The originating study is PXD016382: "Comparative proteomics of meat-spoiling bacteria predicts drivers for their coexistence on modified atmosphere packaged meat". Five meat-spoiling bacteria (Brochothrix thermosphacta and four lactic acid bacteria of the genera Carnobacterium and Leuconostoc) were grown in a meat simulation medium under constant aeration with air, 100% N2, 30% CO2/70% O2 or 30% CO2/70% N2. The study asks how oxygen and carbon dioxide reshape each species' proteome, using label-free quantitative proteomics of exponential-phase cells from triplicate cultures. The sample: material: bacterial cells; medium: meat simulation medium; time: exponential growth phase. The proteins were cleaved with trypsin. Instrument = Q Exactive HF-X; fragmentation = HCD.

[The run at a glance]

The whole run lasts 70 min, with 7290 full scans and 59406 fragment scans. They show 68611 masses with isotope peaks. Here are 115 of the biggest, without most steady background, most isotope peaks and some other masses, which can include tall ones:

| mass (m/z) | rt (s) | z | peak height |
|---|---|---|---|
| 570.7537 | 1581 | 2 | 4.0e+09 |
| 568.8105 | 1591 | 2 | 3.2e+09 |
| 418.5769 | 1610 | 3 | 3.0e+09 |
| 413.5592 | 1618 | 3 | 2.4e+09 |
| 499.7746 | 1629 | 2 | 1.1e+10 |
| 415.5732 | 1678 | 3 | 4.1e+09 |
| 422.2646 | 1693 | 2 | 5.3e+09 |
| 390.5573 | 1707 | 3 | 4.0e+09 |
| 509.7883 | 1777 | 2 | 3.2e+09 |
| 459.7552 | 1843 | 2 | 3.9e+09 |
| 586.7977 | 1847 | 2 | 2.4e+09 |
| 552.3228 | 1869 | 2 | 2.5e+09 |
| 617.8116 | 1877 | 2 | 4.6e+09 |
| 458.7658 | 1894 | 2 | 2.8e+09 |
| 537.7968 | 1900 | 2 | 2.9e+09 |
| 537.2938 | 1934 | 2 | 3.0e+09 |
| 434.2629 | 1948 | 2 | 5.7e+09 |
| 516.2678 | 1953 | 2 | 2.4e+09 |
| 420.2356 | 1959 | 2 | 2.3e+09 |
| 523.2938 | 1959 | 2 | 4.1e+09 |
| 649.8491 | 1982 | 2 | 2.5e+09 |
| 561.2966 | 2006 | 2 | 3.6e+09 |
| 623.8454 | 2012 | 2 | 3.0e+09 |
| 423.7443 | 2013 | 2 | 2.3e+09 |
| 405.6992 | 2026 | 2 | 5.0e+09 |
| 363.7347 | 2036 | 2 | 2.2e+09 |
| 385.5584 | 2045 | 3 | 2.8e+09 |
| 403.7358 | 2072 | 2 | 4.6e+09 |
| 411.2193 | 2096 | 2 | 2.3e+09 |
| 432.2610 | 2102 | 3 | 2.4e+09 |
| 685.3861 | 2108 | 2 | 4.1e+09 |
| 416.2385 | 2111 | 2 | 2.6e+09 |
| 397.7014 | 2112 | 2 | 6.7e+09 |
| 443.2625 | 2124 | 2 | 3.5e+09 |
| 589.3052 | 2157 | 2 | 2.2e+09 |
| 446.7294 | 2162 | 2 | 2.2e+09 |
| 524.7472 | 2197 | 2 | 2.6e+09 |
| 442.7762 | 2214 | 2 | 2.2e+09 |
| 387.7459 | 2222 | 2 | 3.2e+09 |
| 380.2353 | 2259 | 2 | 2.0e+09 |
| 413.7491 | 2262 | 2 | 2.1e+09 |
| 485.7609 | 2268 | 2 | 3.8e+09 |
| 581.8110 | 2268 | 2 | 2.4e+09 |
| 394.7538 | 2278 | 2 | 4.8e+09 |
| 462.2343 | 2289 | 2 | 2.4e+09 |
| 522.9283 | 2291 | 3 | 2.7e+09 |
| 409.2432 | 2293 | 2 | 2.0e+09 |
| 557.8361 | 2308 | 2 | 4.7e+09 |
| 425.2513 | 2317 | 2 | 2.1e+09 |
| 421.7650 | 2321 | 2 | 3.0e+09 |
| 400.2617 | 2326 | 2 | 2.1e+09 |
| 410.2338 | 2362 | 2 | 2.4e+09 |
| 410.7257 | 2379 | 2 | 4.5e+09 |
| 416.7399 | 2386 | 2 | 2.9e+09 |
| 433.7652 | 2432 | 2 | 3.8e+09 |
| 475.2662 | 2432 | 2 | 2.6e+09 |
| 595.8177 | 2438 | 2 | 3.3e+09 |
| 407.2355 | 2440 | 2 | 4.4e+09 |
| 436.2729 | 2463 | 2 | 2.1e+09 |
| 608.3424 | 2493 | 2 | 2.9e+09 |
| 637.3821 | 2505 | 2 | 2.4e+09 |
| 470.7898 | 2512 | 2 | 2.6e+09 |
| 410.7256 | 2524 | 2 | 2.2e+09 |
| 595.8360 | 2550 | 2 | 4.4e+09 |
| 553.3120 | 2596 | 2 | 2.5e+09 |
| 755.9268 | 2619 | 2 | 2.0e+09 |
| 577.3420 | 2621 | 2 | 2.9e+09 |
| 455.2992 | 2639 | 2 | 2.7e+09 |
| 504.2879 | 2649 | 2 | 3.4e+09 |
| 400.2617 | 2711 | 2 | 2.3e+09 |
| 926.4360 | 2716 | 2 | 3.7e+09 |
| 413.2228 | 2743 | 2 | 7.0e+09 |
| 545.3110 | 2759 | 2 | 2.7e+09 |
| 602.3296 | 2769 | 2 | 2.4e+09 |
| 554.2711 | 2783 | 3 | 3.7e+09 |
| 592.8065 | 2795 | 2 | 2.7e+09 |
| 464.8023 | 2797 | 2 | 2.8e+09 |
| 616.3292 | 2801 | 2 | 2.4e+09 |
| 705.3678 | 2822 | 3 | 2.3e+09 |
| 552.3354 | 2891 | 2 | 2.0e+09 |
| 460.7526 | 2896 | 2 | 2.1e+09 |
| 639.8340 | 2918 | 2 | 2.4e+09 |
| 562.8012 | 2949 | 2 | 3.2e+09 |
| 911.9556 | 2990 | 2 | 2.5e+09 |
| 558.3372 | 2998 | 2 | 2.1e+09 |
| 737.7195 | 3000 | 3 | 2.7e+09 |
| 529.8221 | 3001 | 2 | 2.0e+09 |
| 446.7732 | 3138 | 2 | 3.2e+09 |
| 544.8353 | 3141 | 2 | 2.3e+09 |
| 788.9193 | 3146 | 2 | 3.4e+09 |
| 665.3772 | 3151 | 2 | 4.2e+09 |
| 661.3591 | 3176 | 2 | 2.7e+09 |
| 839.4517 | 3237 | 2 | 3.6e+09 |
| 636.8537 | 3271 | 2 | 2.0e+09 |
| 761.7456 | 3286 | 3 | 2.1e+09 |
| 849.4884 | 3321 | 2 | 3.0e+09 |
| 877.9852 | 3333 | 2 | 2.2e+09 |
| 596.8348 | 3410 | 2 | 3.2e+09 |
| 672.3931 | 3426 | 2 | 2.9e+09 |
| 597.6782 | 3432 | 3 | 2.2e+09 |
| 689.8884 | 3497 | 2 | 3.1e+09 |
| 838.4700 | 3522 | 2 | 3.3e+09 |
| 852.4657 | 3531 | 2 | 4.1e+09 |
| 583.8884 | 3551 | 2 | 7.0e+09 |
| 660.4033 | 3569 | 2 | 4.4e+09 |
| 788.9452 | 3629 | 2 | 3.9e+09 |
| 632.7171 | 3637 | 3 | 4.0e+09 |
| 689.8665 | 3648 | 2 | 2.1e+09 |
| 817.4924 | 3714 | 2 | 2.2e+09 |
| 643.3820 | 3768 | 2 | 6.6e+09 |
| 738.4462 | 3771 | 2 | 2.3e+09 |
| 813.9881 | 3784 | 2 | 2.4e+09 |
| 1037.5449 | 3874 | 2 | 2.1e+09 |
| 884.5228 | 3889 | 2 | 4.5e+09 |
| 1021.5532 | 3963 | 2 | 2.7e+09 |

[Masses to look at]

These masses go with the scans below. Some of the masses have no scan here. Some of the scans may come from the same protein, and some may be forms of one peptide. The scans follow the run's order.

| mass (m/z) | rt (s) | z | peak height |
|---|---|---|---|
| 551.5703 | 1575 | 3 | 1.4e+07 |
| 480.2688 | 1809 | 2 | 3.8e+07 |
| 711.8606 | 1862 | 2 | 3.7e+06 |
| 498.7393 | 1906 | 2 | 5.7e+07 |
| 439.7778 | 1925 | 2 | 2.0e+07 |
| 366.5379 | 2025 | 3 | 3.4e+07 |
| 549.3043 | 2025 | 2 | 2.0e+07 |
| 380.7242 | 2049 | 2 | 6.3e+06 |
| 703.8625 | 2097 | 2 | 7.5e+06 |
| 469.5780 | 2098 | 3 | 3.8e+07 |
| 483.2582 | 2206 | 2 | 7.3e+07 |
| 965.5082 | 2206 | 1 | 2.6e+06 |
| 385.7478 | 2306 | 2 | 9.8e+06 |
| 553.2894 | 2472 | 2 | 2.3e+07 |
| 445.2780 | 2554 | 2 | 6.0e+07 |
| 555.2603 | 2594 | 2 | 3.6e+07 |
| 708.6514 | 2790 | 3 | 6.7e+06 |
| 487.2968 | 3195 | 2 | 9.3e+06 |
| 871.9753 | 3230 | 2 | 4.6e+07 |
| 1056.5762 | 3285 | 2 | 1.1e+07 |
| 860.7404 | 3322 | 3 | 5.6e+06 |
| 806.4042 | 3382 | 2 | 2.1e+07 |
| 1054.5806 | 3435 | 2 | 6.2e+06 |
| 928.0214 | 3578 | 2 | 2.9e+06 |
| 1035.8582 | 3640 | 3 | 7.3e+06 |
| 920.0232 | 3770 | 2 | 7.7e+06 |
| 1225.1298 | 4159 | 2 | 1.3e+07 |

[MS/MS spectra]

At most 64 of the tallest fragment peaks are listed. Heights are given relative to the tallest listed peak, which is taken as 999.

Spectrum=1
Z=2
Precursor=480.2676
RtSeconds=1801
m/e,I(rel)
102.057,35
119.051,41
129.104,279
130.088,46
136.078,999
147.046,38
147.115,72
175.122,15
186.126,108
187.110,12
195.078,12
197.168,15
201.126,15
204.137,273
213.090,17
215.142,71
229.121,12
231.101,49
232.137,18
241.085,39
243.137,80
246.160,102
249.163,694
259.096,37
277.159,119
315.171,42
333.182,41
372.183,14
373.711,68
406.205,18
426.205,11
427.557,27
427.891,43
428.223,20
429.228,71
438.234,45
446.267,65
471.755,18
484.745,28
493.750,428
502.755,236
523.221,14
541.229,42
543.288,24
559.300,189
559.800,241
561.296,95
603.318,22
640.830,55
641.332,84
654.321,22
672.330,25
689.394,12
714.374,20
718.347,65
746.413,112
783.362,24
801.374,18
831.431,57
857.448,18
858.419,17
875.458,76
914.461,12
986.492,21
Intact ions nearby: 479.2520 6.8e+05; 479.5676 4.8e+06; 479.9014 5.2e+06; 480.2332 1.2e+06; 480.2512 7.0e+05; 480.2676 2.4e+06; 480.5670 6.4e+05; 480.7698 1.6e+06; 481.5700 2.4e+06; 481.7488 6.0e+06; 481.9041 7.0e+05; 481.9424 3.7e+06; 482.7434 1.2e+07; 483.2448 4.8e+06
Assignment: KLDELDAR (90%)
Annotated peaks:
| m/z | ion |
|---|---|
| 246.160 | y_2 |
| 718.347 | y_6 |
| 831.431 | y_7 |
| 102.057 | Imm-E |
| 603.318 | y_5 |
| 714.374 | b_6 |
| 471.755 | prec-NH3^2 |
| 175.122 | y_1 |

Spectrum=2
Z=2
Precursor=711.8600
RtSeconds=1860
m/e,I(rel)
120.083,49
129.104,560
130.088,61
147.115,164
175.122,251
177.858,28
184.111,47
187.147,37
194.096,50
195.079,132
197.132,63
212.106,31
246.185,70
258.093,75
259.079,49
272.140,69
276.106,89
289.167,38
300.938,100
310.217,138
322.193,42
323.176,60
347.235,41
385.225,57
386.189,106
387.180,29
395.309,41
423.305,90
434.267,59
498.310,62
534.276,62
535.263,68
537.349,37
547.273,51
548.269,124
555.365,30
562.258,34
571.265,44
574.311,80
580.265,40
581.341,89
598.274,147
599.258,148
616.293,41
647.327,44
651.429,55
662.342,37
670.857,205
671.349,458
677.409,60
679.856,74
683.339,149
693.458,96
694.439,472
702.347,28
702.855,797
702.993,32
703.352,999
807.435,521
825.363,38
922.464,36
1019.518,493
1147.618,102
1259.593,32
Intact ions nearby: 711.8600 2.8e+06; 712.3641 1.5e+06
Assignment: QM[+15.9949]KPDPEFSTVK (99%)
Annotated peaks:
| m/z | ion |
|---|---|
| 703.352 | prec-NH3^2 |
| 702.855 | prec-H2O^2 |
| 129.104 | y_1-H2O |
| 807.435 | y_7 |
| 1019.518 | y_9 |
| 147.115 | y_1 |
| 599.258 | b_5-NH3 |
| 598.274 | b_5-H2O |
| 386.189 | b_3-H2O |
| 1147.618 | y_10 |
| 581.341 | y_5 |
| 276.106 | b_2 |
| 574.311 | y_10^2 |
| 258.093 | b_2-H2O |
| 679.856 | prec-CH4SO^2 |
| 246.185 | y_2 |
| 130.088 | y_1-NH3 |
| 434.267 | y_4 |
| 259.079 | b_2-NH3 |
| 120.083 | Imm-F |
| 347.235 | y_3 |
| 616.293 | b_5 |
| 580.265 | b_10-H2O^2 |
| 825.363 | b_7-NH3 |
| 922.464 | y_8 |
| 562.258 | internal PEFST |
| 1259.593 | b_11-NH3 |
| 212.106 | b_2-CH4SO |
| 387.180 | b_3-NH3 |

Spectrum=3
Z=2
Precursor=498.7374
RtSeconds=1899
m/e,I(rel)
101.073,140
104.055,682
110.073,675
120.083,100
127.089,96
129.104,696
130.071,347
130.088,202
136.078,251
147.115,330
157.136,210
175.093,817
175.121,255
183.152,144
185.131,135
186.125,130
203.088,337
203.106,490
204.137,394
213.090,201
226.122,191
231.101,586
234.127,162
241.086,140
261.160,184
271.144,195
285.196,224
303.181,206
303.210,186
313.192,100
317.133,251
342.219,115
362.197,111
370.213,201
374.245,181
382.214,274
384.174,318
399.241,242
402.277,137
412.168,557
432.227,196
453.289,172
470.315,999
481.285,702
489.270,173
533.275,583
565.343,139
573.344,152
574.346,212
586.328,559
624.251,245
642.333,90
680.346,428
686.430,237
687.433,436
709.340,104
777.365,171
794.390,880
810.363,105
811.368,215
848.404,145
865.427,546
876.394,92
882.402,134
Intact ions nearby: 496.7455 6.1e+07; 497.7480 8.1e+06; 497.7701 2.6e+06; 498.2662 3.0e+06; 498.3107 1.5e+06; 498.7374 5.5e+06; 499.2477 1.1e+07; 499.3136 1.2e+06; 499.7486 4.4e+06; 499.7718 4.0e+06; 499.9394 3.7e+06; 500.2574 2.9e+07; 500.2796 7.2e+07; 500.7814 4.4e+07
Assignment: MANFTEQR (99%)
Annotated peaks:
| m/z | ion |
|---|---|
| 794.390 | y_6 |
| 175.093 | a_2 |
| 104.055 | Imm-M |
| 533.275 | y_4 |
| 865.427 | y_7 |
| 680.346 | y_5 |
| 203.088 | b_2 |
| 175.121 | y_1 |
| 317.133 | b_3 |
| 303.181 | y_2 |
| 432.227 | y_3 |
| 777.365 | y_6-NH3 |
| 848.404 | y_7-NH3 |
| 101.073 | Imm-Q |
| 120.083 | Imm-F |

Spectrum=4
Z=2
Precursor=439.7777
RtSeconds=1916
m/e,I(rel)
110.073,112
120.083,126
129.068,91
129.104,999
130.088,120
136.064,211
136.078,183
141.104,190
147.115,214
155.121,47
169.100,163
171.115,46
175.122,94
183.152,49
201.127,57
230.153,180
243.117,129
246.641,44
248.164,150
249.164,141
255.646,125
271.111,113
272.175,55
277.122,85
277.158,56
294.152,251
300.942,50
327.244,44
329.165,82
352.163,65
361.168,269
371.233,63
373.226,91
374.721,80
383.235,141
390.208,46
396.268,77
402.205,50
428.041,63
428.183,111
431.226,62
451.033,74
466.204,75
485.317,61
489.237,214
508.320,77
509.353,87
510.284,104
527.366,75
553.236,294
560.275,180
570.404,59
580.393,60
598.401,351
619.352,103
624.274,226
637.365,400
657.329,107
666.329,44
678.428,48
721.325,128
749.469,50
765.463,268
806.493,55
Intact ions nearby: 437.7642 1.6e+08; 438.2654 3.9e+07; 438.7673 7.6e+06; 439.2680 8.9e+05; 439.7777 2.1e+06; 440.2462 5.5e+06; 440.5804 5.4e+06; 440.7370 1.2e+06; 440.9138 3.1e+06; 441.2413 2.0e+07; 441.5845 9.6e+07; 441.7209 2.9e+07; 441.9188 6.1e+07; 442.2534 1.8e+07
Assignment: IKEFITK (98%)
Annotated peaks:
| m/z | ion |
|---|---|
| 129.104 | y_1-H2O |
| 637.365 | y_5 |
| 765.463 | y_6 |
| 147.115 | y_1 |
| 230.153 | y_2-H2O |
| 248.164 | y_2 |
| 383.235 | y_6^2 |
| 120.083 | Imm-F |
| 130.088 | y_1-NH3 |
| 619.352 | y_5-H2O |
| 374.721 | y_6-NH3^2 |
| 508.320 | y_4 |
| 371.233 | b_3 |
| 390.208 | internal EFI |
Probably co-isolated: KVVISAPASGDM[+15.9949]K/3 at m/z 440.25, with y_2 294.152, b_3 327.244, y_4 466.204, b_5 527.366, y_5 553.236, b_6 598.401, y_6 624.274, y_7 721.325

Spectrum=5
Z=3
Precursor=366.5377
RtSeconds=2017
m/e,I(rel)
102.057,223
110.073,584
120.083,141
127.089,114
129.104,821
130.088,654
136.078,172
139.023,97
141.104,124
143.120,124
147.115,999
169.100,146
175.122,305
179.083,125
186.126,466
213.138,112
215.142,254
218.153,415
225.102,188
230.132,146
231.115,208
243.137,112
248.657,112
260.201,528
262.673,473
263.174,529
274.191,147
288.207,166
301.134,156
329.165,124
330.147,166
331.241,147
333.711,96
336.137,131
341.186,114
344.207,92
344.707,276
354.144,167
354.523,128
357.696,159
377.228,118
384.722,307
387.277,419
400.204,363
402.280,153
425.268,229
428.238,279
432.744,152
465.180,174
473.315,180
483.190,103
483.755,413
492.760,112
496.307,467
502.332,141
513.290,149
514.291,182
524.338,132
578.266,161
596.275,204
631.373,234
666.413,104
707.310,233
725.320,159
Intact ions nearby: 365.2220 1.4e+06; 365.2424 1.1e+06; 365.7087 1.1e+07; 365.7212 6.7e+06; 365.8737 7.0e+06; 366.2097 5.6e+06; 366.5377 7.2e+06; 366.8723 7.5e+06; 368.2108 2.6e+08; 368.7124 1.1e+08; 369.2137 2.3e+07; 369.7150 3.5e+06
Assignment: LESHELEIK (99%)
Annotated peaks:
| m/z | ion |
|---|---|
| 147.115 | y_1 |
| 129.104 | y_1-H2O |
| 130.088 | y_1-NH3 |
| 110.073 | Imm-H |
| 260.201 | y_2 |
| 483.755 | y_8-H2O^2 |
| 384.722 | y_6^2 |
| 428.238 | y_7^2 |
| 215.142 | a_2 |
| 631.373 | y_5 |
| 102.057 | Imm-E |
| 596.275 | b_5 |
| 354.144 | internal ESH |
| 578.266 | b_5-H2O |
| 502.332 | y_4 |
| 336.137 | internal ESH-H2O |
| 243.137 | b_2 |
| 492.760 | y_8^2 |
| 483.190 | internal ESHE |

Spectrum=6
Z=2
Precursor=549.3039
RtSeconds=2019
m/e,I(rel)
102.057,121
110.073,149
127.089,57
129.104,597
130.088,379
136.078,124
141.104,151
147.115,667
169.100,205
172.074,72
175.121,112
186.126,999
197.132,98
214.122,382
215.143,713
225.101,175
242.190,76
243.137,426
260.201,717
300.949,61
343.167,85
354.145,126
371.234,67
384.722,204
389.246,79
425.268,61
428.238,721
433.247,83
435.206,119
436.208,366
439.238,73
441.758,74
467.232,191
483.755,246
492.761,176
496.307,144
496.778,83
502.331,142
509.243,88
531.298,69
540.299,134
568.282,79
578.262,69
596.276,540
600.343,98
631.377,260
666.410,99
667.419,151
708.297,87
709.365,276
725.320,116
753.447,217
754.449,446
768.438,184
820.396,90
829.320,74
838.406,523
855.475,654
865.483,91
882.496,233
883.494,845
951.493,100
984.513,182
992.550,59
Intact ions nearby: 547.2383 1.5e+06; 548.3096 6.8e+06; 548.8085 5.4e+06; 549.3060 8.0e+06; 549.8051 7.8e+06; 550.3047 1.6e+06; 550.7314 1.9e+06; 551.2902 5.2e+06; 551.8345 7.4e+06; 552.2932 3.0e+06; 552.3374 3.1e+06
Same neutral mass as scan 5, at another charge and at about the same time. Shared peaks include that scan's b_5, y_1, y_2, y_4, y_5, y_6^2, y_7^2 and y_8^2.
Assignment: LESHELEIK (99%)
Annotated peaks:
| m/z | ion |
|---|---|
| 428.238 | y_7^2 |
| 260.201 | y_2 |
| 215.143 | a_2 |
| 147.115 | y_1 |
| 855.475 | y_7 |
| 129.104 | y_1-H2O |
| 596.276 | b_5 |
| 838.406 | b_7 |
| 243.137 | b_2 |
| 130.088 | y_1-NH3 |
| 709.365 | b_6 |
| 631.377 | y_5 |
| 483.755 | y_8-H2O^2 |
| 384.722 | y_6^2 |
| 467.232 | b_4 |
| 768.438 | y_6 |
| 984.513 | y_8 |
| 492.761 | y_8^2 |
| 225.101 | internal SH |
| 110.073 | Imm-H |
| 502.331 | y_4 |
| 540.299 | prec-H2O^2 |
| 354.145 | internal ESH |
| 102.057 | Imm-E |
| 951.493 | b_8 |
| 820.396 | b_7-H2O |
| 509.243 | internal HELE |
| 568.282 | a_5 |
| 389.246 | y_3 |
| 242.190 | y_2-H2O |
| 439.238 | a_4 |
| 578.262 | b_5-H2O |
| 371.234 | y_3-H2O |
Probably co-isolated: NVESGIAHIR/2 at m/z 548.31, with y_1 175.121, b_2 214.122, b_3 343.167, y_3 425.268, y_4 496.307, y_6 666.410, y_7 753.447, y_8 882.496

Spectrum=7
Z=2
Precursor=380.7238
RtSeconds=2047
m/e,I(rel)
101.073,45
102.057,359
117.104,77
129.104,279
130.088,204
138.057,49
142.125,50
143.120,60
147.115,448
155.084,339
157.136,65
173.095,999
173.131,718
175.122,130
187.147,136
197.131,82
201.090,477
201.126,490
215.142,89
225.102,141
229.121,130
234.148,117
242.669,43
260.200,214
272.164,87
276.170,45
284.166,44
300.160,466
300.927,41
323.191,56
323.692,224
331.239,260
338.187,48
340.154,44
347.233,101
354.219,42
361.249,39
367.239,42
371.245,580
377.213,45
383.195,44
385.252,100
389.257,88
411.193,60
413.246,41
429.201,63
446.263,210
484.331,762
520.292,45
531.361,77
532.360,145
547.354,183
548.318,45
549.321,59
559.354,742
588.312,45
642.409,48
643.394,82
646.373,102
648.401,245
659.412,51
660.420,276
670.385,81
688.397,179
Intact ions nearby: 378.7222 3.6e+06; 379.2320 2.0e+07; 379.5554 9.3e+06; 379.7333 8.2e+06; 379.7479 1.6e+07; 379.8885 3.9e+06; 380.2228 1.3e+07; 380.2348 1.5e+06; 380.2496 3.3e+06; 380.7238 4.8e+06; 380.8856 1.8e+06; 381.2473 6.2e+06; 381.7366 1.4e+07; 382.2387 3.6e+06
Assignment: AELDAIK as its M+1 isotope (99%)
Annotated peaks:
| m/z | ion |
|---|---|
| 173.095 | a_2 |
| 559.354 | y_5 |
| 201.090 | b_2 |
| 300.160 | internal LDA |
| 147.115 | y_1 |
| 102.057 | Imm-E |
| 129.104 | y_1-H2O |
| 331.239 | y_3 |
| 260.200 | y_2 |
| 446.263 | y_4 |
| 130.088 | y_1-NH3 |
| 688.397 | y_6 |
| 670.385 | y_6-H2O |
| 429.201 | b_4 |
| 411.193 | b_4-H2O |
| 413.246 | internal LDAI |

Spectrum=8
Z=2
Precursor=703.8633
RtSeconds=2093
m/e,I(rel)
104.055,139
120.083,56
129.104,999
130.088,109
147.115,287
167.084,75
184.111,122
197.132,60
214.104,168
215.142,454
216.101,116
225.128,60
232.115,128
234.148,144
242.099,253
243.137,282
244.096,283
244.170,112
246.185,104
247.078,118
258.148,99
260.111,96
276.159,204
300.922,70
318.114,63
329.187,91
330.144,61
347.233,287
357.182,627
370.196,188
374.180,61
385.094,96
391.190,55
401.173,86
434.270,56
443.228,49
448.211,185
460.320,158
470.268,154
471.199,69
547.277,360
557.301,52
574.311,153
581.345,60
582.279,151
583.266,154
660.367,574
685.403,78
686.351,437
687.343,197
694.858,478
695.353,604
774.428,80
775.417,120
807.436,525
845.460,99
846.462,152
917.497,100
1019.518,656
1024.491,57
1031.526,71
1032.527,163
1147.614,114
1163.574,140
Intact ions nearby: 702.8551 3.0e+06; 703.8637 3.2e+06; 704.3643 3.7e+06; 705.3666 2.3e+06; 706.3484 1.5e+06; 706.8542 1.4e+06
Relative to scan 2, the neutral mass is about 15.99 Da lighter. The peaks in common include scan 2's y_1, y_2, y_3, y_4, y_7, y_9, y_10 and y_10^2. Moved by the same mass: scan 2's b_2 to 260.111.
Assignment: QMKPDPEFSTVK (99%)
Annotated peaks:
| m/z | ion |
|---|---|
| 129.104 | y_1-H2O |
| 1019.518 | y_9 |
| 695.353 | prec-NH3^2 |
| 807.436 | y_7 |
| 694.858 | prec-H2O^2 |
| 347.233 | y_3 |
| 147.115 | y_1 |
| 242.099 | b_2-H2O |
| 370.196 | b_3-H2O |
| 583.266 | b_5-NH3 |
| 574.311 | y_10^2 |
| 582.279 | b_5-H2O |
| 104.055 | Imm-M |
| 232.115 | a_2 |
| 1147.614 | y_10 |
| 130.088 | y_1-NH3 |
| 246.185 | y_2 |
| 260.111 | b_2 |
| 120.083 | Imm-F |
| 434.270 | y_4 |

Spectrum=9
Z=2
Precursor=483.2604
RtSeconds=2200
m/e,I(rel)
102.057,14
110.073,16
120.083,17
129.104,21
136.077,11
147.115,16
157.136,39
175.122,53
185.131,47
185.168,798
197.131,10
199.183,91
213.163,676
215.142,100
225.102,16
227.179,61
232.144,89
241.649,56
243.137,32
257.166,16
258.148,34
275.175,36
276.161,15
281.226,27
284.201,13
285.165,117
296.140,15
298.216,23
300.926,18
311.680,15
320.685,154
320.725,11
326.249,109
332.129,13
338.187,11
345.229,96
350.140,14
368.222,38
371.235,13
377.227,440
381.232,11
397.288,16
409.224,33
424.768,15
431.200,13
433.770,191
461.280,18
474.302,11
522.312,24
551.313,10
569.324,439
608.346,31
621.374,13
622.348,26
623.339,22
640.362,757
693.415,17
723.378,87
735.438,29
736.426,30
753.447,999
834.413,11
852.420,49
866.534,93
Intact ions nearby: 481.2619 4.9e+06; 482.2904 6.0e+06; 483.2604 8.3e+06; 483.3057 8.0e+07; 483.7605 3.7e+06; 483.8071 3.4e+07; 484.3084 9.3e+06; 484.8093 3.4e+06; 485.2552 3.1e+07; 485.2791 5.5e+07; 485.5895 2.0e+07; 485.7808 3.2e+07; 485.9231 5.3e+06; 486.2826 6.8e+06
Assignment: LEDFSVQK (90%)
Annotated peaks:
| m/z | ion |
|---|---|
| 215.142 | a_2 |
| 723.378 | y_6 |
| 852.420 | y_7 |
| 275.175 | y_2 |
| 258.148 | y_2-NH3 |
| 243.137 | b_2 |
| 608.346 | y_5 |
| 129.104 | y_1-H2O |
| 461.280 | y_4 |
| 120.083 | Imm-F |
| 257.166 | y_2-H2O |
| 147.115 | y_1 |
| 102.057 | Imm-E |
| 834.413 | y_7-H2O |

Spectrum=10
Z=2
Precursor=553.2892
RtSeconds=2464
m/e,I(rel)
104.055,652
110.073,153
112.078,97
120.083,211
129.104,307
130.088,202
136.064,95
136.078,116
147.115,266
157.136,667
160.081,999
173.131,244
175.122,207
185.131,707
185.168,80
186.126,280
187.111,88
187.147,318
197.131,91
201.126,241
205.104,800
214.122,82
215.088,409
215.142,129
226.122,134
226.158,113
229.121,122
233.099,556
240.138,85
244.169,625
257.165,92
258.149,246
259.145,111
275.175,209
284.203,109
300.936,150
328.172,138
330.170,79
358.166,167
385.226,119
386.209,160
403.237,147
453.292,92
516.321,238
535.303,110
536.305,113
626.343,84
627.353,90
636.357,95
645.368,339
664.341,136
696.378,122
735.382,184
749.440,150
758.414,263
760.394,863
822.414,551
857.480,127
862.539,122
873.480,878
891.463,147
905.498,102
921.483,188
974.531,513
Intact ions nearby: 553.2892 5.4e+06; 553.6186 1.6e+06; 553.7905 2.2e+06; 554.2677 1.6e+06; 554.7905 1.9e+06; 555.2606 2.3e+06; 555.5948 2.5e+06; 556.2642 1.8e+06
Assignment: MTLDELQQK (99%)
Annotated peaks:
| m/z | ion |
|---|---|
| 873.480 | y_7 |
| 760.394 | y_6 |
| 205.104 | a_2 |
| 104.055 | Imm-M |
| 233.099 | b_2 |
| 974.531 | y_8 |
| 215.088 | b_2-H2O |
| 645.368 | y_5 |
| 187.147 | internal TL-CO |
| 129.104 | y_1-H2O |
| 147.115 | y_1 |
| 258.149 | y_2-NH3 |
| 201.126 | internal LD-CO |
| 516.321 | y_4 |
| 275.175 | y_2 |
| 130.088 | y_1-NH3 |
| 358.166 | internal LDE |
| 386.209 | y_3-NH3 |
| 403.237 | y_3 |
| 328.172 | b_3-H2O |
| 215.142 | internal TL |
| 229.121 | internal LD |
| 385.226 | y_3-H2O |
| 257.165 | y_2-H2O |
| 197.131 | internal TL-H2O |
| 627.353 | y_5-H2O |
| 330.170 | internal TLD |

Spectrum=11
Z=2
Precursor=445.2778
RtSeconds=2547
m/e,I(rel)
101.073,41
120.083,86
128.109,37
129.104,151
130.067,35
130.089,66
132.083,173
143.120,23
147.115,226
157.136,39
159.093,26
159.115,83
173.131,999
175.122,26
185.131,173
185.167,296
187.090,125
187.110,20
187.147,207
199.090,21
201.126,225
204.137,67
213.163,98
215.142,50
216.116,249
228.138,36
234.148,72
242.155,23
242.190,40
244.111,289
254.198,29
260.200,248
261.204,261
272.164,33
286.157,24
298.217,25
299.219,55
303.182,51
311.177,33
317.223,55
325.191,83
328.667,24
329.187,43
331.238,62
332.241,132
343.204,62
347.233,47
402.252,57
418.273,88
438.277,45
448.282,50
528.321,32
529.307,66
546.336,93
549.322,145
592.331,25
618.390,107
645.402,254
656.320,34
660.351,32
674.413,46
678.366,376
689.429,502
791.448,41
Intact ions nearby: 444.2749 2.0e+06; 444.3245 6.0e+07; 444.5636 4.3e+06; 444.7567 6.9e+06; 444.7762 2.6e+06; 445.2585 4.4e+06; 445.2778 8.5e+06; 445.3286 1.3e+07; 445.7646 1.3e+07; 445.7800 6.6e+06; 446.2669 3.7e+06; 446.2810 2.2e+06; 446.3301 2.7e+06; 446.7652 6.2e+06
Assignment: SIAGLTISK (99%)
Annotated peaks:
| m/z | ion |
|---|---|
| 173.131 | a_2 |
| 689.429 | y_7 |
| 147.115 | y_1 |
| 201.126 | b_2 |
| 129.104 | y_1-H2O |
| 618.390 | y_6 |
| 234.148 | y_2 |
| 130.089 | y_1-NH3 |
| 343.204 | internal AGLT |
| 448.282 | y_4 |
| 347.233 | y_3 |
| 329.187 | b_4 |
| 272.164 | b_3 |
| 311.177 | b_4-H2O |
| 242.155 | internal IAG |
Probably co-isolated: VIEFVAGR/2 at m/z 445.76, with y_1 175.122, b_2 213.163, y_3 303.182, y_4 402.252, y_5 549.322, y_6 678.366, y_7 791.448

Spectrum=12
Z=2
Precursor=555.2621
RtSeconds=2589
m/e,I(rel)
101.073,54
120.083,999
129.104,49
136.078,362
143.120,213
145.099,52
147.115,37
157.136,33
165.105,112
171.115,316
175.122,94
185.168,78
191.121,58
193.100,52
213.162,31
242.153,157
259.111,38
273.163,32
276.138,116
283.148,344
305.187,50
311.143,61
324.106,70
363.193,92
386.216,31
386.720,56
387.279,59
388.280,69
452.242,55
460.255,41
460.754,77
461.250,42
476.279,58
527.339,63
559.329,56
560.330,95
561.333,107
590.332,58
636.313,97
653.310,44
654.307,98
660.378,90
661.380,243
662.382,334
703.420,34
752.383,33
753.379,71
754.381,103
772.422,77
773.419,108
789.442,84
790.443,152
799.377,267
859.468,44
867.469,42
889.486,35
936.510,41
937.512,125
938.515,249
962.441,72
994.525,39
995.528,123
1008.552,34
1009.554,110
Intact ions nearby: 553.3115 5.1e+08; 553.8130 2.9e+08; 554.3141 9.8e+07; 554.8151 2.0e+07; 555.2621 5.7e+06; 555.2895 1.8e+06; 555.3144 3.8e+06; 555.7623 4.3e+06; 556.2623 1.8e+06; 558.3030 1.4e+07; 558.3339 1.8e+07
Assignment: FYYC[+57.0215]ITDK (99%)
Annotated peaks:
| m/z | ion |
|---|---|
| 120.083 | Imm-F |
| 136.078 | Imm-Y |
| 283.148 | a_2 |
| 799.377 | y_6 |
| 636.313 | y_5 |
| 363.193 | y_3 |
| 962.441 | y_7 |
| 311.143 | b_2 |
| 476.279 | y_4 |
| 129.104 | y_1-H2O |
| 147.115 | y_1 |

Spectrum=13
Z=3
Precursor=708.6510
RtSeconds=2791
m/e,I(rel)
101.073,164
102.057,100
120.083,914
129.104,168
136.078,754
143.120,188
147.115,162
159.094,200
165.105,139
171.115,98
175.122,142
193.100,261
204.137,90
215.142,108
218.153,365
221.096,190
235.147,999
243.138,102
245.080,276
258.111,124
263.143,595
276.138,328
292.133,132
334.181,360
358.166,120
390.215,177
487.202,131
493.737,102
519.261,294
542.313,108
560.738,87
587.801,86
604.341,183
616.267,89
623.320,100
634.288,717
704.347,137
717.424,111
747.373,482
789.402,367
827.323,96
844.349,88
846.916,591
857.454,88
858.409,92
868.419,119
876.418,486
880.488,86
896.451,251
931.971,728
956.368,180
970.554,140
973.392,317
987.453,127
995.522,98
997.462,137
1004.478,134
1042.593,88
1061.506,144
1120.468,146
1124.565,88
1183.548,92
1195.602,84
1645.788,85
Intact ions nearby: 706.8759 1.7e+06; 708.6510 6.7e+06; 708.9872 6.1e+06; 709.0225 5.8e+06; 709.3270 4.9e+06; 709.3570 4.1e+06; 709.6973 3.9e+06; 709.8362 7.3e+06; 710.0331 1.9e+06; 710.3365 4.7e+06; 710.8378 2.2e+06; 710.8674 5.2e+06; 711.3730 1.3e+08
Assignment: QYHNWDEFQELDETNR (99%)
Annotated peaks:
| m/z | ion |
|---|---|
| 120.083 | Imm-F |
| 136.078 | Imm-Y |
| 634.288 | y_5 |
| 876.418 | y_7 |
| 747.373 | y_6 |
| 276.138 | internal FQ |
| 973.392 | b_7 |
| 519.261 | y_4 |
| 245.080 | internal DE |
| 159.094 | Imm-W |
| 956.368 | b_7-NH3 |
| 390.215 | y_3 |
| 101.073 | a_1 |
| 1120.468 | b_8 |
| 175.122 | y_1 |
| 1004.478 | y_8 |
| 292.133 | b_2 |
| 487.202 | b_7^2 |
| 987.453 | y_8-NH3 |
| 258.111 | internal QE |
| 358.166 | internal ELD |
| 215.142 | internal EL-CO |
| 243.138 | internal EL |
| 493.737 | y_8-H2O^2 |
| 102.057 | Imm-E |
| 827.323 | b_6-NH3 |
| 858.409 | y_7-H2O |
| 844.349 | b_6 |
| 560.738 | b_8^2 |

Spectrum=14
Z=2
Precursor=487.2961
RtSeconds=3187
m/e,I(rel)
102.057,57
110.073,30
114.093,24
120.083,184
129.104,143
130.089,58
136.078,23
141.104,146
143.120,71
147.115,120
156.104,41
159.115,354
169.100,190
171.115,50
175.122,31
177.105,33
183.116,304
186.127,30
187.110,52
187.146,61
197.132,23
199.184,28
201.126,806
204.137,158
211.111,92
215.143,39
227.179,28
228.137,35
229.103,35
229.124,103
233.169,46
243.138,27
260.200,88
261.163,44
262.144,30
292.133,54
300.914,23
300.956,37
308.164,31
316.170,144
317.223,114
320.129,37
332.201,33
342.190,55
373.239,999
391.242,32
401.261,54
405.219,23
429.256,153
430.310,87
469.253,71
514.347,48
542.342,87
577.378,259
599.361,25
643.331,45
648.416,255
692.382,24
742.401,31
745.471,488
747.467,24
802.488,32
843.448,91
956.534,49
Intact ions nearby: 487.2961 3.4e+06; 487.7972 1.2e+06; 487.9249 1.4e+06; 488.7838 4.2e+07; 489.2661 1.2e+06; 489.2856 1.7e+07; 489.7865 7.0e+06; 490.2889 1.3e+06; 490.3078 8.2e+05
Assignment: EVPAFLLGK (99%)
Annotated peaks:
| m/z | ion |
|---|---|
| 373.239 | y_7^2 |
| 201.126 | a_2 |
| 745.471 | y_7 |
| 577.378 | y_5 |
| 648.416 | y_6 |
| 169.100 | internal PA |
| 120.083 | Imm-F |
| 204.137 | y_2 |
| 429.256 | internal PAFL |
| 141.104 | internal PA-CO |
| 316.170 | internal PAF |
| 129.104 | y_1-H2O |
| 147.115 | y_1 |
| 317.223 | y_3 |
| 229.124 | b_2 |
| 211.111 | b_2-H2O |
| 542.342 | internal PAFLL |
| 430.310 | y_4 |
| 143.120 | internal LG-CO |
| 130.089 | y_1-NH3 |
| 102.057 | a_1 |
| 187.110 | y_2-NH3 |
| 171.115 | internal LG |
| 233.169 | internal FL-CO |
| 261.163 | internal FL |
| 332.201 | internal AFL |
| 308.164 | b_3-H2O |
| 186.127 | y_2-H2O |
| 227.179 | internal LL |
| 199.184 | internal LL-CO |
| 599.361 | internal PAFLLG |
| 197.132 | internal VP |

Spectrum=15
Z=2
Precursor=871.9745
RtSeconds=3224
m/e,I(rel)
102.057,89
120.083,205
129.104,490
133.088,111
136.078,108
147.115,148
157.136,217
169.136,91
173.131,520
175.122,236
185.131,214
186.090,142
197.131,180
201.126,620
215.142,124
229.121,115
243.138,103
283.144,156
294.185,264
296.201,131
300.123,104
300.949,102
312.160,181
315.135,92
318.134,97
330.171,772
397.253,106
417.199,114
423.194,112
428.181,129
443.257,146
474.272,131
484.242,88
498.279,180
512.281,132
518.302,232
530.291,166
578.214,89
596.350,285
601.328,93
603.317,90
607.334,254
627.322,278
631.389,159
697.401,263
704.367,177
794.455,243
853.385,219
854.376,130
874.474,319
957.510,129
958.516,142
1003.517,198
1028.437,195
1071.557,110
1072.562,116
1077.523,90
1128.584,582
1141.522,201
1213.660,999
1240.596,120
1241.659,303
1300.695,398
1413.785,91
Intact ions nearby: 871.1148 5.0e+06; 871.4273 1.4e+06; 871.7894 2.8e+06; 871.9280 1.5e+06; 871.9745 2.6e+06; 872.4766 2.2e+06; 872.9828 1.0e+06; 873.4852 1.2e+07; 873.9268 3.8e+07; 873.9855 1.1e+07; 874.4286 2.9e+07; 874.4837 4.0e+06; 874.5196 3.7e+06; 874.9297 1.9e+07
Assignment: TVELSPLEGLTEAQQK (99%)
Annotated peaks:
| m/z | ion |
|---|---|
| 1213.660 | y_11 |
| 330.171 | b_3 |
| 201.126 | b_2 |
| 173.131 | a_2 |
| 129.104 | y_1-H2O |
| 1300.695 | y_12 |
| 874.474 | y_8 |
| 607.334 | y_11^2 |
| 1003.517 | y_9 |
| 312.160 | b_3-H2O |
| 704.367 | y_6 |
| 530.291 | b_5 |
| 147.115 | y_1 |
| 443.257 | b_4 |
| 512.281 | b_5-H2O |
| 474.272 | y_4 |
| 1413.785 | y_13 |
| 603.317 | y_5 |
| 102.057 | Imm-E |
Probably co-isolated: DGKPVVTPSQDM[+15.9949]VLGNYYLTLER/3 at m/z 871.12, with y_1 175.122, y_4 518.302, b_6 596.350, y_5 631.389, b_7 697.401, b_8 794.455, y_8 1071.557, y_9 1128.584

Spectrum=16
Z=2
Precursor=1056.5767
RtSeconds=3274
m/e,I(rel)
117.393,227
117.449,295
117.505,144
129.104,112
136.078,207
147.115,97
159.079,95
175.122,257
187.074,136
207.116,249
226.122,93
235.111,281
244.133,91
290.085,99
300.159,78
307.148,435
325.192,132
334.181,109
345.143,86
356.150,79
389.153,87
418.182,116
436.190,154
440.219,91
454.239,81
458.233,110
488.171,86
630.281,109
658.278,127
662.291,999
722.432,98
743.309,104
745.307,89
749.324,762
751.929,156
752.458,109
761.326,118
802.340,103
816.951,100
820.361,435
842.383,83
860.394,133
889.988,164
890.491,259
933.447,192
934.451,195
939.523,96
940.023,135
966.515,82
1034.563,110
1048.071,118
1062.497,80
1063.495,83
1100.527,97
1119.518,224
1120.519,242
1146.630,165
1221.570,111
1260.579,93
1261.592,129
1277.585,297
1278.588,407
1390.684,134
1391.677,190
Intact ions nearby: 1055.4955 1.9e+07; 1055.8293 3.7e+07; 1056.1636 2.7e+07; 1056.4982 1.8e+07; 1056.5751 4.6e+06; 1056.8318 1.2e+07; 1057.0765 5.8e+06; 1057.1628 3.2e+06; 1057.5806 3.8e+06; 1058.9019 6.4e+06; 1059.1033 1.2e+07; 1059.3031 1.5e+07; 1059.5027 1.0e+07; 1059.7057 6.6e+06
Assignment: AYVFESLRPTPELSYAIR (90%)
Annotated peaks:
| m/z | ion |
|---|---|
| 235.111 | b_2 |
| 890.491 | y_15^2 isotope |
| 175.122 | y_1 |
| 207.116 | a_2 |
| 136.078 | Imm-Y |
| 1146.630 | y_10 |
| 889.988 | y_15^2 |
| 751.929 | y_13^2 |
| 940.023 | y_16^2 isotope |
| 1048.071 | prec-NH3^2 |
| 334.181 | b_3 |
| 722.432 | y_6 |
| 939.523 | y_16^2 |
| 966.515 | b_8 |

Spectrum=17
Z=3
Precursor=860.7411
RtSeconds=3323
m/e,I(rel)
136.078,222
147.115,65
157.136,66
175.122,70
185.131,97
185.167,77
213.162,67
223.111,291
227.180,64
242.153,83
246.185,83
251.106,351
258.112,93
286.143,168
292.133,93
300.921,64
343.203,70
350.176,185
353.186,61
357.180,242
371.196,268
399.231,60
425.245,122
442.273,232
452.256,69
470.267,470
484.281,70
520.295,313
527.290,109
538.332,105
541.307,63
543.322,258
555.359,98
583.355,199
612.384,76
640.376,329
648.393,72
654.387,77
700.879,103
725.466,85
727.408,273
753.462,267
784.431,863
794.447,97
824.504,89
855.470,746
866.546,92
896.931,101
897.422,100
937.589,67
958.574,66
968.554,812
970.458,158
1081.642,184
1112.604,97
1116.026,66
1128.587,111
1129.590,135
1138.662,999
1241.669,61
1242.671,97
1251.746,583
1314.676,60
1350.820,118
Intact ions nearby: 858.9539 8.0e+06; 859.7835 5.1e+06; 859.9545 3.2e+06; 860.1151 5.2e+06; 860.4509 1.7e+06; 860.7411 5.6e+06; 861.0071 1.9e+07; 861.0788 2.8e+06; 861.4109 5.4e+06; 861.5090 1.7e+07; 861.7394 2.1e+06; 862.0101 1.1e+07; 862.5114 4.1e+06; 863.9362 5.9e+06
Assignment: SYVYQFGYEESN[+0.9840]GYMLKPFTR (85%)
Annotated peaks:
| m/z | ion |
|---|---|
| 251.106 | b_2 |
| 520.295 | y_4 |
| 223.111 | a_2 |
| 136.078 | Imm-Y |
| 350.176 | b_3 |
| 970.458 | y_16^2 |
| 896.931 | y_15^2 |
| 1112.604 | y_9 |
| 648.393 | y_5 |
| 175.122 | y_1 |
| 1116.026 | y_18^2 |
| 1314.676 | y_11 |

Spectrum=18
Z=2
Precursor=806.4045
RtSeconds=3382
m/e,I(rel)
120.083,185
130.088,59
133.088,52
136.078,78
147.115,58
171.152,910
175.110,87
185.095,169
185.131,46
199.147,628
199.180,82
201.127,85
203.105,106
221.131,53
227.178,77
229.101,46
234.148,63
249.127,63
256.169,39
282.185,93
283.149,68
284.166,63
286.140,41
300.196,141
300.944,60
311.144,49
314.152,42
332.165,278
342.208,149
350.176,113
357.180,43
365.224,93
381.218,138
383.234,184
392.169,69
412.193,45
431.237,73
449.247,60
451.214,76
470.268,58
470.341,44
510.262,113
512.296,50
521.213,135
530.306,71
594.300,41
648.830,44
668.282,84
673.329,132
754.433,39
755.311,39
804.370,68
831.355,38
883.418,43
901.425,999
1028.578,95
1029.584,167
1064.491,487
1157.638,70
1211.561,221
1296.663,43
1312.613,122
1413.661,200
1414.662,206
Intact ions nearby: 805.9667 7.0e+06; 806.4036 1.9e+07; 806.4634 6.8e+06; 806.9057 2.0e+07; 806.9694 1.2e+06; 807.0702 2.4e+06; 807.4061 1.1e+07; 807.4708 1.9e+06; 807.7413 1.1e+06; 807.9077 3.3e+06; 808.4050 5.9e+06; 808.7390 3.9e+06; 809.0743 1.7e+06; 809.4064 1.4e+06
Assignment: VVTTFYPMYEFSK (99%)
Annotated peaks:
| m/z | ion |
|---|---|
| 901.425 | y_7 |
| 171.152 | a_2 |
| 199.147 | b_2 |
| 1064.491 | y_8 |
| 332.165 | internal TTF-H2O |
| 1211.561 | y_9 |
| 1414.662 | y_11 isotope |
| 1413.661 | y_11 |
| 120.083 | Imm-F |
| 383.234 | b_4-H2O |
| 185.095 | internal TT-H2O |
| 300.196 | b_3 |
| 381.218 | y_3 |
| 521.213 | internal PMYE |
| 673.329 | y_5 |
| 1312.613 | y_10 |
| 350.176 | internal TTF |
| 510.262 | y_4 |
| 203.105 | internal TT |
| 282.185 | b_3-H2O |
| 175.110 | internal TT-CO |
| 201.127 | internal VT |
| 668.282 | internal PMYEF |
| 136.078 | Imm-Y |
| 451.214 | y_7^2 |
| 530.306 | b_5-H2O |
| 392.169 | internal YPM |
| 283.149 | internal FY-CO |
| 804.370 | y_6 |
| 249.127 | internal TF |
| 234.148 | y_2 |
| 449.247 | internal VTTF |
| 130.088 | y_1-NH3 |
| 147.115 | y_1 |
| 221.131 | internal TF-CO |
| 311.144 | internal FY |
| 412.193 | internal TFY |
| 883.418 | y_7-H2O |

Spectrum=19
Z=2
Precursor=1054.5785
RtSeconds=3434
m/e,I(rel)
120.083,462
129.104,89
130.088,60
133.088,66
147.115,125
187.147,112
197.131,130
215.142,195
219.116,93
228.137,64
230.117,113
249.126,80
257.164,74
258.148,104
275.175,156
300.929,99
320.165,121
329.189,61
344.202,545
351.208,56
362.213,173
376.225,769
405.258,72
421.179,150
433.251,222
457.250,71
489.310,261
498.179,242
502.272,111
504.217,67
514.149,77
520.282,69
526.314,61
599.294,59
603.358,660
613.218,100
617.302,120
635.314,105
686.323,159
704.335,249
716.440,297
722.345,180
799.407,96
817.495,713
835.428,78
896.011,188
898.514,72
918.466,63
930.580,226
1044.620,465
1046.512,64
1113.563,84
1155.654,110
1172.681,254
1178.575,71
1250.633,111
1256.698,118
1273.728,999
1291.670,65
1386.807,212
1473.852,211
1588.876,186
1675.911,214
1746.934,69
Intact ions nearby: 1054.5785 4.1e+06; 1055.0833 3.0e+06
Assignment: LTFASDSITQNITLNITQK (99%)
Annotated peaks:
| m/z | ion |
|---|---|
| 1273.728 | y_11 |
| 376.225 | y_3 |
| 817.495 | y_7 |
| 603.358 | y_5 |
| 344.202 | b_3-H2O |
| 1044.620 | y_9 |
| 120.083 | Imm-F |
| 716.440 | y_6 |
| 489.310 | y_4 |
| 1172.681 | y_10 |
| 704.335 | b_7-H2O |
| 930.580 | y_8 |
| 433.251 | b_4 |
| 1675.911 | y_15 |
| 1386.807 | y_12 |
| 1473.852 | y_13 |
| 215.142 | b_2 |
| 1588.876 | y_14 |
| 722.345 | b_7 |
| 362.213 | b_3 |
| 275.175 | y_2 |
| 421.179 | internal FASD |
| 197.131 | b_2-H2O |
| 147.115 | y_1 |
| 320.165 | internal TFA |
| 617.302 | b_6-H2O |
| 1256.698 | y_11-NH3 |
| 230.117 | internal TQ |
| 187.147 | a_2 |
| 502.272 | b_5-H2O |
| 1155.654 | y_10-NH3 |
| 635.314 | b_6 |
| 258.148 | y_2-NH3 |
| 219.116 | internal FA |
| 129.104 | y_1-H2O |
| 249.126 | internal TF |
| 835.428 | b_8 |
| 257.164 | y_2-H2O |
| 405.258 | a_4 |
| 457.250 | internal ITQN |
| 1746.934 | y_16 |
| 520.282 | b_5 |
| 1291.670 | b_12 |
| 228.137 | internal NI |
| 918.466 | b_9-H2O |
| 329.189 | internal NIT |
| 130.088 | y_1-NH3 |

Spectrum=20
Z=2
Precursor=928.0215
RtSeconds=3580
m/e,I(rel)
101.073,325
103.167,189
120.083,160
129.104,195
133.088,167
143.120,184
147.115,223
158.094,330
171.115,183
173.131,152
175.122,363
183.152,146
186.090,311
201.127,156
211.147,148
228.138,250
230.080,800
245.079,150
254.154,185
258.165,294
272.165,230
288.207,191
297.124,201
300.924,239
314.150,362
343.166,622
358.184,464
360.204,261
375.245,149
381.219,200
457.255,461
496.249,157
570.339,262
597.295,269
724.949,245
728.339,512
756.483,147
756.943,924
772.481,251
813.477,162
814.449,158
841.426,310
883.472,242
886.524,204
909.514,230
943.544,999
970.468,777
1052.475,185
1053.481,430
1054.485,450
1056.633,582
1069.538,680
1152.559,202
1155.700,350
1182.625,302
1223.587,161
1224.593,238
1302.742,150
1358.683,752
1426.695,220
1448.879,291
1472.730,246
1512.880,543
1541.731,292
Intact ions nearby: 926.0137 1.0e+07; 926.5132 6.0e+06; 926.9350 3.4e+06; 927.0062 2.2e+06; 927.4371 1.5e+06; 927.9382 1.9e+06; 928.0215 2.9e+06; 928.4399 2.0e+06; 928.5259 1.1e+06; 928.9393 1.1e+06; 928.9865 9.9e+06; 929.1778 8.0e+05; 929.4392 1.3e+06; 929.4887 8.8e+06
Assignment: NDIPLM[+15.9949]VLGNGSNLIIR (99%)
Annotated peaks:
| m/z | ion |
|---|---|
| 943.544 | y_9 |
| 756.943 | y_14^2 |
| 230.080 | b_2 |
| 343.166 | b_3 |
| 1056.633 | y_10 |
| 1512.880 | y_14 |
| 358.184 | internal PLM[+15.9949] |
| 457.255 | internal PLM[+15.9949]V |
| 175.122 | y_1 |
| 1155.700 | y_11 |
| 158.094 | y_1-NH3 |
| 1448.879 | y_14-CH4SO |
| 570.339 | internal PLM[+15.9949]VL |
| 772.481 | y_7 |
| 886.524 | y_8 |
| 288.207 | y_2 |
| 1302.742 | y_12 |

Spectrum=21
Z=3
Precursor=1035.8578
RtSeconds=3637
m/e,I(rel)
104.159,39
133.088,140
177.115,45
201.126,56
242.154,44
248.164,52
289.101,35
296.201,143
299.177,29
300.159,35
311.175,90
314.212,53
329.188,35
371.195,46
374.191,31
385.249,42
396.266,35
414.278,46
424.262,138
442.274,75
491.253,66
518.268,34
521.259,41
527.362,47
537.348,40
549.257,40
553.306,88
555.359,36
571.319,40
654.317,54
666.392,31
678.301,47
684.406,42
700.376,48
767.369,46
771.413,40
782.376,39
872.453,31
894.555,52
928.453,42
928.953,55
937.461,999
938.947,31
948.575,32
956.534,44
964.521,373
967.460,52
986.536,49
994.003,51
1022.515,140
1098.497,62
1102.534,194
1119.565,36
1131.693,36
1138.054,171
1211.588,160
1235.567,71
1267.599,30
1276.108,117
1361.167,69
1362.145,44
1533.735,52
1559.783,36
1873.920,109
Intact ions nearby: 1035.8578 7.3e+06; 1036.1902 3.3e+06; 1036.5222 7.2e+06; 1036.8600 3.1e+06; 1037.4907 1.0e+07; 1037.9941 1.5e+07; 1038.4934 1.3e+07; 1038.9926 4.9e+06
Assignment: LSLAGLEFAC[+57.0215]GIPGSVGGALHMNAGAYGGETK (99%)
Annotated peaks:
| m/z | ion |
|---|---|
| 937.461 | y_20^2 |
| 1102.534 | y_23^2 |
| 1138.054 | y_24^2 |
| 1211.588 | y_25^2 |
| 296.201 | b_3-H2O |
| 1022.515 | y_22^2 |
| 424.262 | b_5-H2O |
| 1276.108 | y_26^2 |
| 1873.920 | y_20 |
| 442.274 | b_5 |
| 1235.567 | y_12 |
| 1361.167 | y_28^2 |
| 491.253 | y_5 |
| 1098.497 | y_11 |
| 201.126 | b_2 |
| 928.953 | y_20-NH3^2 |
| 654.317 | y_6 |
| 314.212 | b_3 |
| 967.460 | y_10 |
| 1533.735 | y_16 |
| 248.164 | y_2 |
| 994.003 | y_21^2 |
| 527.362 | a_6 |
| 371.195 | internal AGLE |
| 767.369 | y_16^2 |
| 414.278 | a_5 |
| 242.154 | internal LAG |
| 928.453 | y_20-H2O^2 |
| 684.406 | b_7 |
| 385.249 | b_4 |
| 537.348 | b_6-H2O |
| 782.376 | y_8 |
| 555.359 | b_6 |
| 1119.565 | b_11 |
| 300.159 | internal GLE |
| 289.101 | internal AC[+57.0215]G |
| 329.188 | internal SLAG |
| 666.392 | b_7-H2O |
| 1267.599 | y_26-NH3^2 |
| 299.177 | internal GGAL |

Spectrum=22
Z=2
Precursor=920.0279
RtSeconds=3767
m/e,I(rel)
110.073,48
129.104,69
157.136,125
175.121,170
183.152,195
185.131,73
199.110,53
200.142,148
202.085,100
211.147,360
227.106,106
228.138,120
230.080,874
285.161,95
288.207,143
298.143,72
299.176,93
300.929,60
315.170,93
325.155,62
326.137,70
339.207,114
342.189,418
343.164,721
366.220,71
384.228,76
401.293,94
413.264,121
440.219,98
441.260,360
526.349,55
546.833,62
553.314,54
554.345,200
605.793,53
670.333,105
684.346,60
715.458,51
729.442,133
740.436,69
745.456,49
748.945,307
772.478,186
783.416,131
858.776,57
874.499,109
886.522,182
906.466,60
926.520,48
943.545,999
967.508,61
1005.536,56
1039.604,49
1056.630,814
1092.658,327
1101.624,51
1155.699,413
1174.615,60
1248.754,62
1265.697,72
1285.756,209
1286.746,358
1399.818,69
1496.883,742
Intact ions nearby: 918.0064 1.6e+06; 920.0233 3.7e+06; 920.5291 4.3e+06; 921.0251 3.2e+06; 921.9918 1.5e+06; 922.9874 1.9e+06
Against scan 20, this peptide measures about 15.99 Da lighter. Shared peaks include scan 20's b_3, y_1, y_2, y_7, y_8, y_9, y_10 and y_11. Moved by the same mass, divided by the ion's charge: scan 20's y_12 to 1286.746, y_14 to 1496.883, y_14^2 to 748.945.
Assignment: NDIPLMVLGNGSNLIIR (99%)
Annotated peaks:
| m/z | ion |
|---|---|
| 943.545 | y_9 |
| 230.080 | b_2 |
| 1056.630 | y_10 |
| 1496.883 | y_14 |
| 343.164 | b_3 |
| 342.189 | internal PLM |
| 1155.699 | y_11 |
| 211.147 | internal IP |
| 441.260 | internal PLMV |
| 1286.746 | y_12 |
| 748.945 | y_14^2 |
| 554.345 | internal PLMVL |
| 183.152 | internal IP-CO |
| 772.478 | y_7 |
| 886.522 | y_8 |
| 175.121 | y_1 |
| 200.142 | internal NL-CO |
| 288.207 | y_2 |
| 783.416 | b_7 |
| 228.138 | internal NL |
| 202.085 | a_2 |
| 440.219 | b_4 |
| 285.161 | internal LGN |
| 401.293 | y_3 |
| 315.170 | a_3 |
| 384.228 | internal VLGN |
| 326.137 | b_3-NH3 |
| 1399.818 | y_13 |
| 740.436 | y_14-NH3^2 |
| 325.155 | b_3-H2O |
| 684.346 | b_6 |
| 715.458 | y_6 |
| 1039.604 | y_10-NH3 |
| 926.520 | y_9-NH3 |

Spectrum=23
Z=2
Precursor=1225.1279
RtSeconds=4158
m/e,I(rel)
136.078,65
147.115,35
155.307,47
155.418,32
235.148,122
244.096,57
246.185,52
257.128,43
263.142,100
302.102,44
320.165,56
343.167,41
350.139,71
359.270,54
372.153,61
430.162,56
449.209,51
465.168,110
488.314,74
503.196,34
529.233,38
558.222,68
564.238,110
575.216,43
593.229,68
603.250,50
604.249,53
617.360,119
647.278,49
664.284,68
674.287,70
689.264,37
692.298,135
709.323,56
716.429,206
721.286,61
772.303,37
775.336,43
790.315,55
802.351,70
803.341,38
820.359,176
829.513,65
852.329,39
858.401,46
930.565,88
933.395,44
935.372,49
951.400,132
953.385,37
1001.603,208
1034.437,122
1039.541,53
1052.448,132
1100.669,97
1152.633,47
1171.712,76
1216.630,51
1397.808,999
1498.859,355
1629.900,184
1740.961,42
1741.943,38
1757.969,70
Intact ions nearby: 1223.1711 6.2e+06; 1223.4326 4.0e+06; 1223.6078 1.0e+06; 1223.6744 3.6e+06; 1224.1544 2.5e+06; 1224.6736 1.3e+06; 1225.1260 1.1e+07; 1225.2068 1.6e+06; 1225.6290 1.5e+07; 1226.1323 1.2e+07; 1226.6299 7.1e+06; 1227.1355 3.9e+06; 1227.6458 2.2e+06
Assignment: VYGEDGAQMTPEAVATIVEELVK (99%)
Annotated peaks:
| m/z | ion |
|---|---|
| 1397.808 | y_13 |
| 1498.859 | y_14 |
| 1001.603 | y_9 |
| 716.429 | y_6 |
| 1629.900 | y_15 |
| 820.359 | b_8 |
| 692.298 | b_7 |
| 951.400 | b_9 |
| 1052.448 | b_10 |
| 235.148 | a_2 |
| 1034.437 | b_10-H2O |
| 617.360 | y_5 |
| 564.238 | b_5 |
| 465.168 | internal YGED |
| 263.142 | b_2 |
| 1100.669 | y_10 |
| 930.565 | y_8 |
| 1171.712 | y_11 |
| 488.314 | y_4 |
| 350.139 | internal YGE |
| 674.287 | b_7-H2O |
| 802.351 | b_8-H2O |
| 1757.969 | y_16 |
| 136.078 | Imm-Y |
| 829.513 | y_7 |
| 244.096 | internal DGA |
| 320.165 | b_3 |
| 359.270 | y_3 |
| 246.185 | y_2 |
| 449.209 | b_4 |
| 603.250 | b_6-H2O |
| 933.395 | b_9-H2O |
| 302.102 | internal GED |
| 257.128 | internal GAQ |
| 147.115 | y_1 |

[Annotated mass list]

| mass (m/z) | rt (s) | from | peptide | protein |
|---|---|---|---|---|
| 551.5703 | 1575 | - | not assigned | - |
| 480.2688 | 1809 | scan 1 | KLDELDAR | Zinc ABC transporter substrate-binding protein (A0A1D2LNC8) |
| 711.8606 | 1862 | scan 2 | QM[+15.9949]KPDPEFSTVK | Phosphoglucomutase (A0A1D2L4F6) |
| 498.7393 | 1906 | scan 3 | MANFTEQR | murB |
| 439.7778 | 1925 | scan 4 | IKEFITK | Zinc ABC transporter substrate-binding protein (A0A1D2LNC8) |
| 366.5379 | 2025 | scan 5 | LESHELEIK | Phosphoglucomutase (A0A1D2L4F6) |
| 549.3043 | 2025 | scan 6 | LESHELEIK | Phosphoglucomutase (A0A1D2L4F6) |
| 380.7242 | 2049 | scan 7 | AELDAIK as its M+1 isotope | Phosphoglucomutase (A0A1D2L4F6) |
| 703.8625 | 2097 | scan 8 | QMKPDPEFSTVK | Phosphoglucomutase (A0A1D2L4F6) |
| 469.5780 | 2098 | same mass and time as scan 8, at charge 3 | QMKPDPEFSTVK | Phosphoglucomutase (A0A1D2L4F6) |
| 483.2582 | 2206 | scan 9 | LEDFSVQK | Phosphoglucomutase (A0A1D2L4F6) |
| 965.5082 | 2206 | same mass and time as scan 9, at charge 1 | LEDFSVQK | Phosphoglucomutase (A0A1D2L4F6) |
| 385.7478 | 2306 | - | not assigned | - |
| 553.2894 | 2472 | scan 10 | MTLDELQQK | Helix-turn-helix domain-containing protein (A0A1D2L8F1) |
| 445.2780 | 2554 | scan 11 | SIAGLTISK | Phosphoglucomutase (A0A1D2L4F6) |
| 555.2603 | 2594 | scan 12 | FYYC[+57.0215]ITDK | Phosphoglucomutase (A0A1D2L4F6) |
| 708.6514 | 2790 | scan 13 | QYHNWDEFQELDETNR | Phosphoglucomutase (A0A1D2L4F6) |
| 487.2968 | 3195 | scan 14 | EVPAFLLGK | Helix-turn-helix domain-containing protein (A0A1D2L8F1) |
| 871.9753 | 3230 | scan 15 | TVELSPLEGLTEAQQK | Zinc ABC transporter substrate-binding protein (A0A1D2LNC8) |
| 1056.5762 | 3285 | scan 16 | AYVFESLRPTPELSYAIR | Phosphoglucomutase (A0A1D2L4F6) |
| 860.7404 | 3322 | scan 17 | SYVYQFGYEESN[+0.9840]GYMLKPFTR | Phosphoglucomutase (A0A1D2L4F6) |
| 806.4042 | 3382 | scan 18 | VVTTFYPMYEFSK | Zinc ABC transporter substrate-binding protein (A0A1D2LNC8) |
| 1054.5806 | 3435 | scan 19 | LTFASDSITQNITLNITQK | Helix-turn-helix domain-containing protein (A0A1D2L8F1) |
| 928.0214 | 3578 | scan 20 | NDIPLM[+15.9949]VLGNGSNLIIR | murB |
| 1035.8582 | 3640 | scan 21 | LSLAGLEFAC[+57.0215]GIPGSVGGALHMNAGAYGGETK | murB |
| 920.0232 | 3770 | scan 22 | NDIPLMVLGNGSNLIIR | murB |
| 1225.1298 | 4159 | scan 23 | VYGEDGAQMTPEAVATIVEELVK | Phosphoglucomutase (A0A1D2L4F6) |

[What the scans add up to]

- Scans 1, 4, 15 and 18: 4 peptides of Zinc ABC transporter substrate-binding protein (CNY62_05500, A0A1D2LNC8). These scans cover residues 38-50, 201-208, 259-265 and 293-308 of its 329 residues.
- Scans 2, 5, 6, 7, 8, 9, 11, 12, 13, 16, 17 and 23: 10 peptides of Phosphoglucomutase (CNY62_01030, A0A1D2L4F6). These scans cover residues 6-28, 116-133, 157-188, 266-277, 398-418, 489-505 and 548-555 of its 576 residues.
- Scans 3, 20, 21 and 22: 3 peptides of UDP-N-acetylenolpyruvoylglucosamine reductase (murB, A0A2X0PYL0). These scans cover residues 58-74, 116-147 and 207-214 of its 307 residues.
- Scans 10, 14 and 19: 3 peptides of Helix-turn-helix domain-containing protein (CNY62_00025, A0A1D2L8F1). These scans cover residues 17-25, 101-109 and 272-290 of its 290 residues.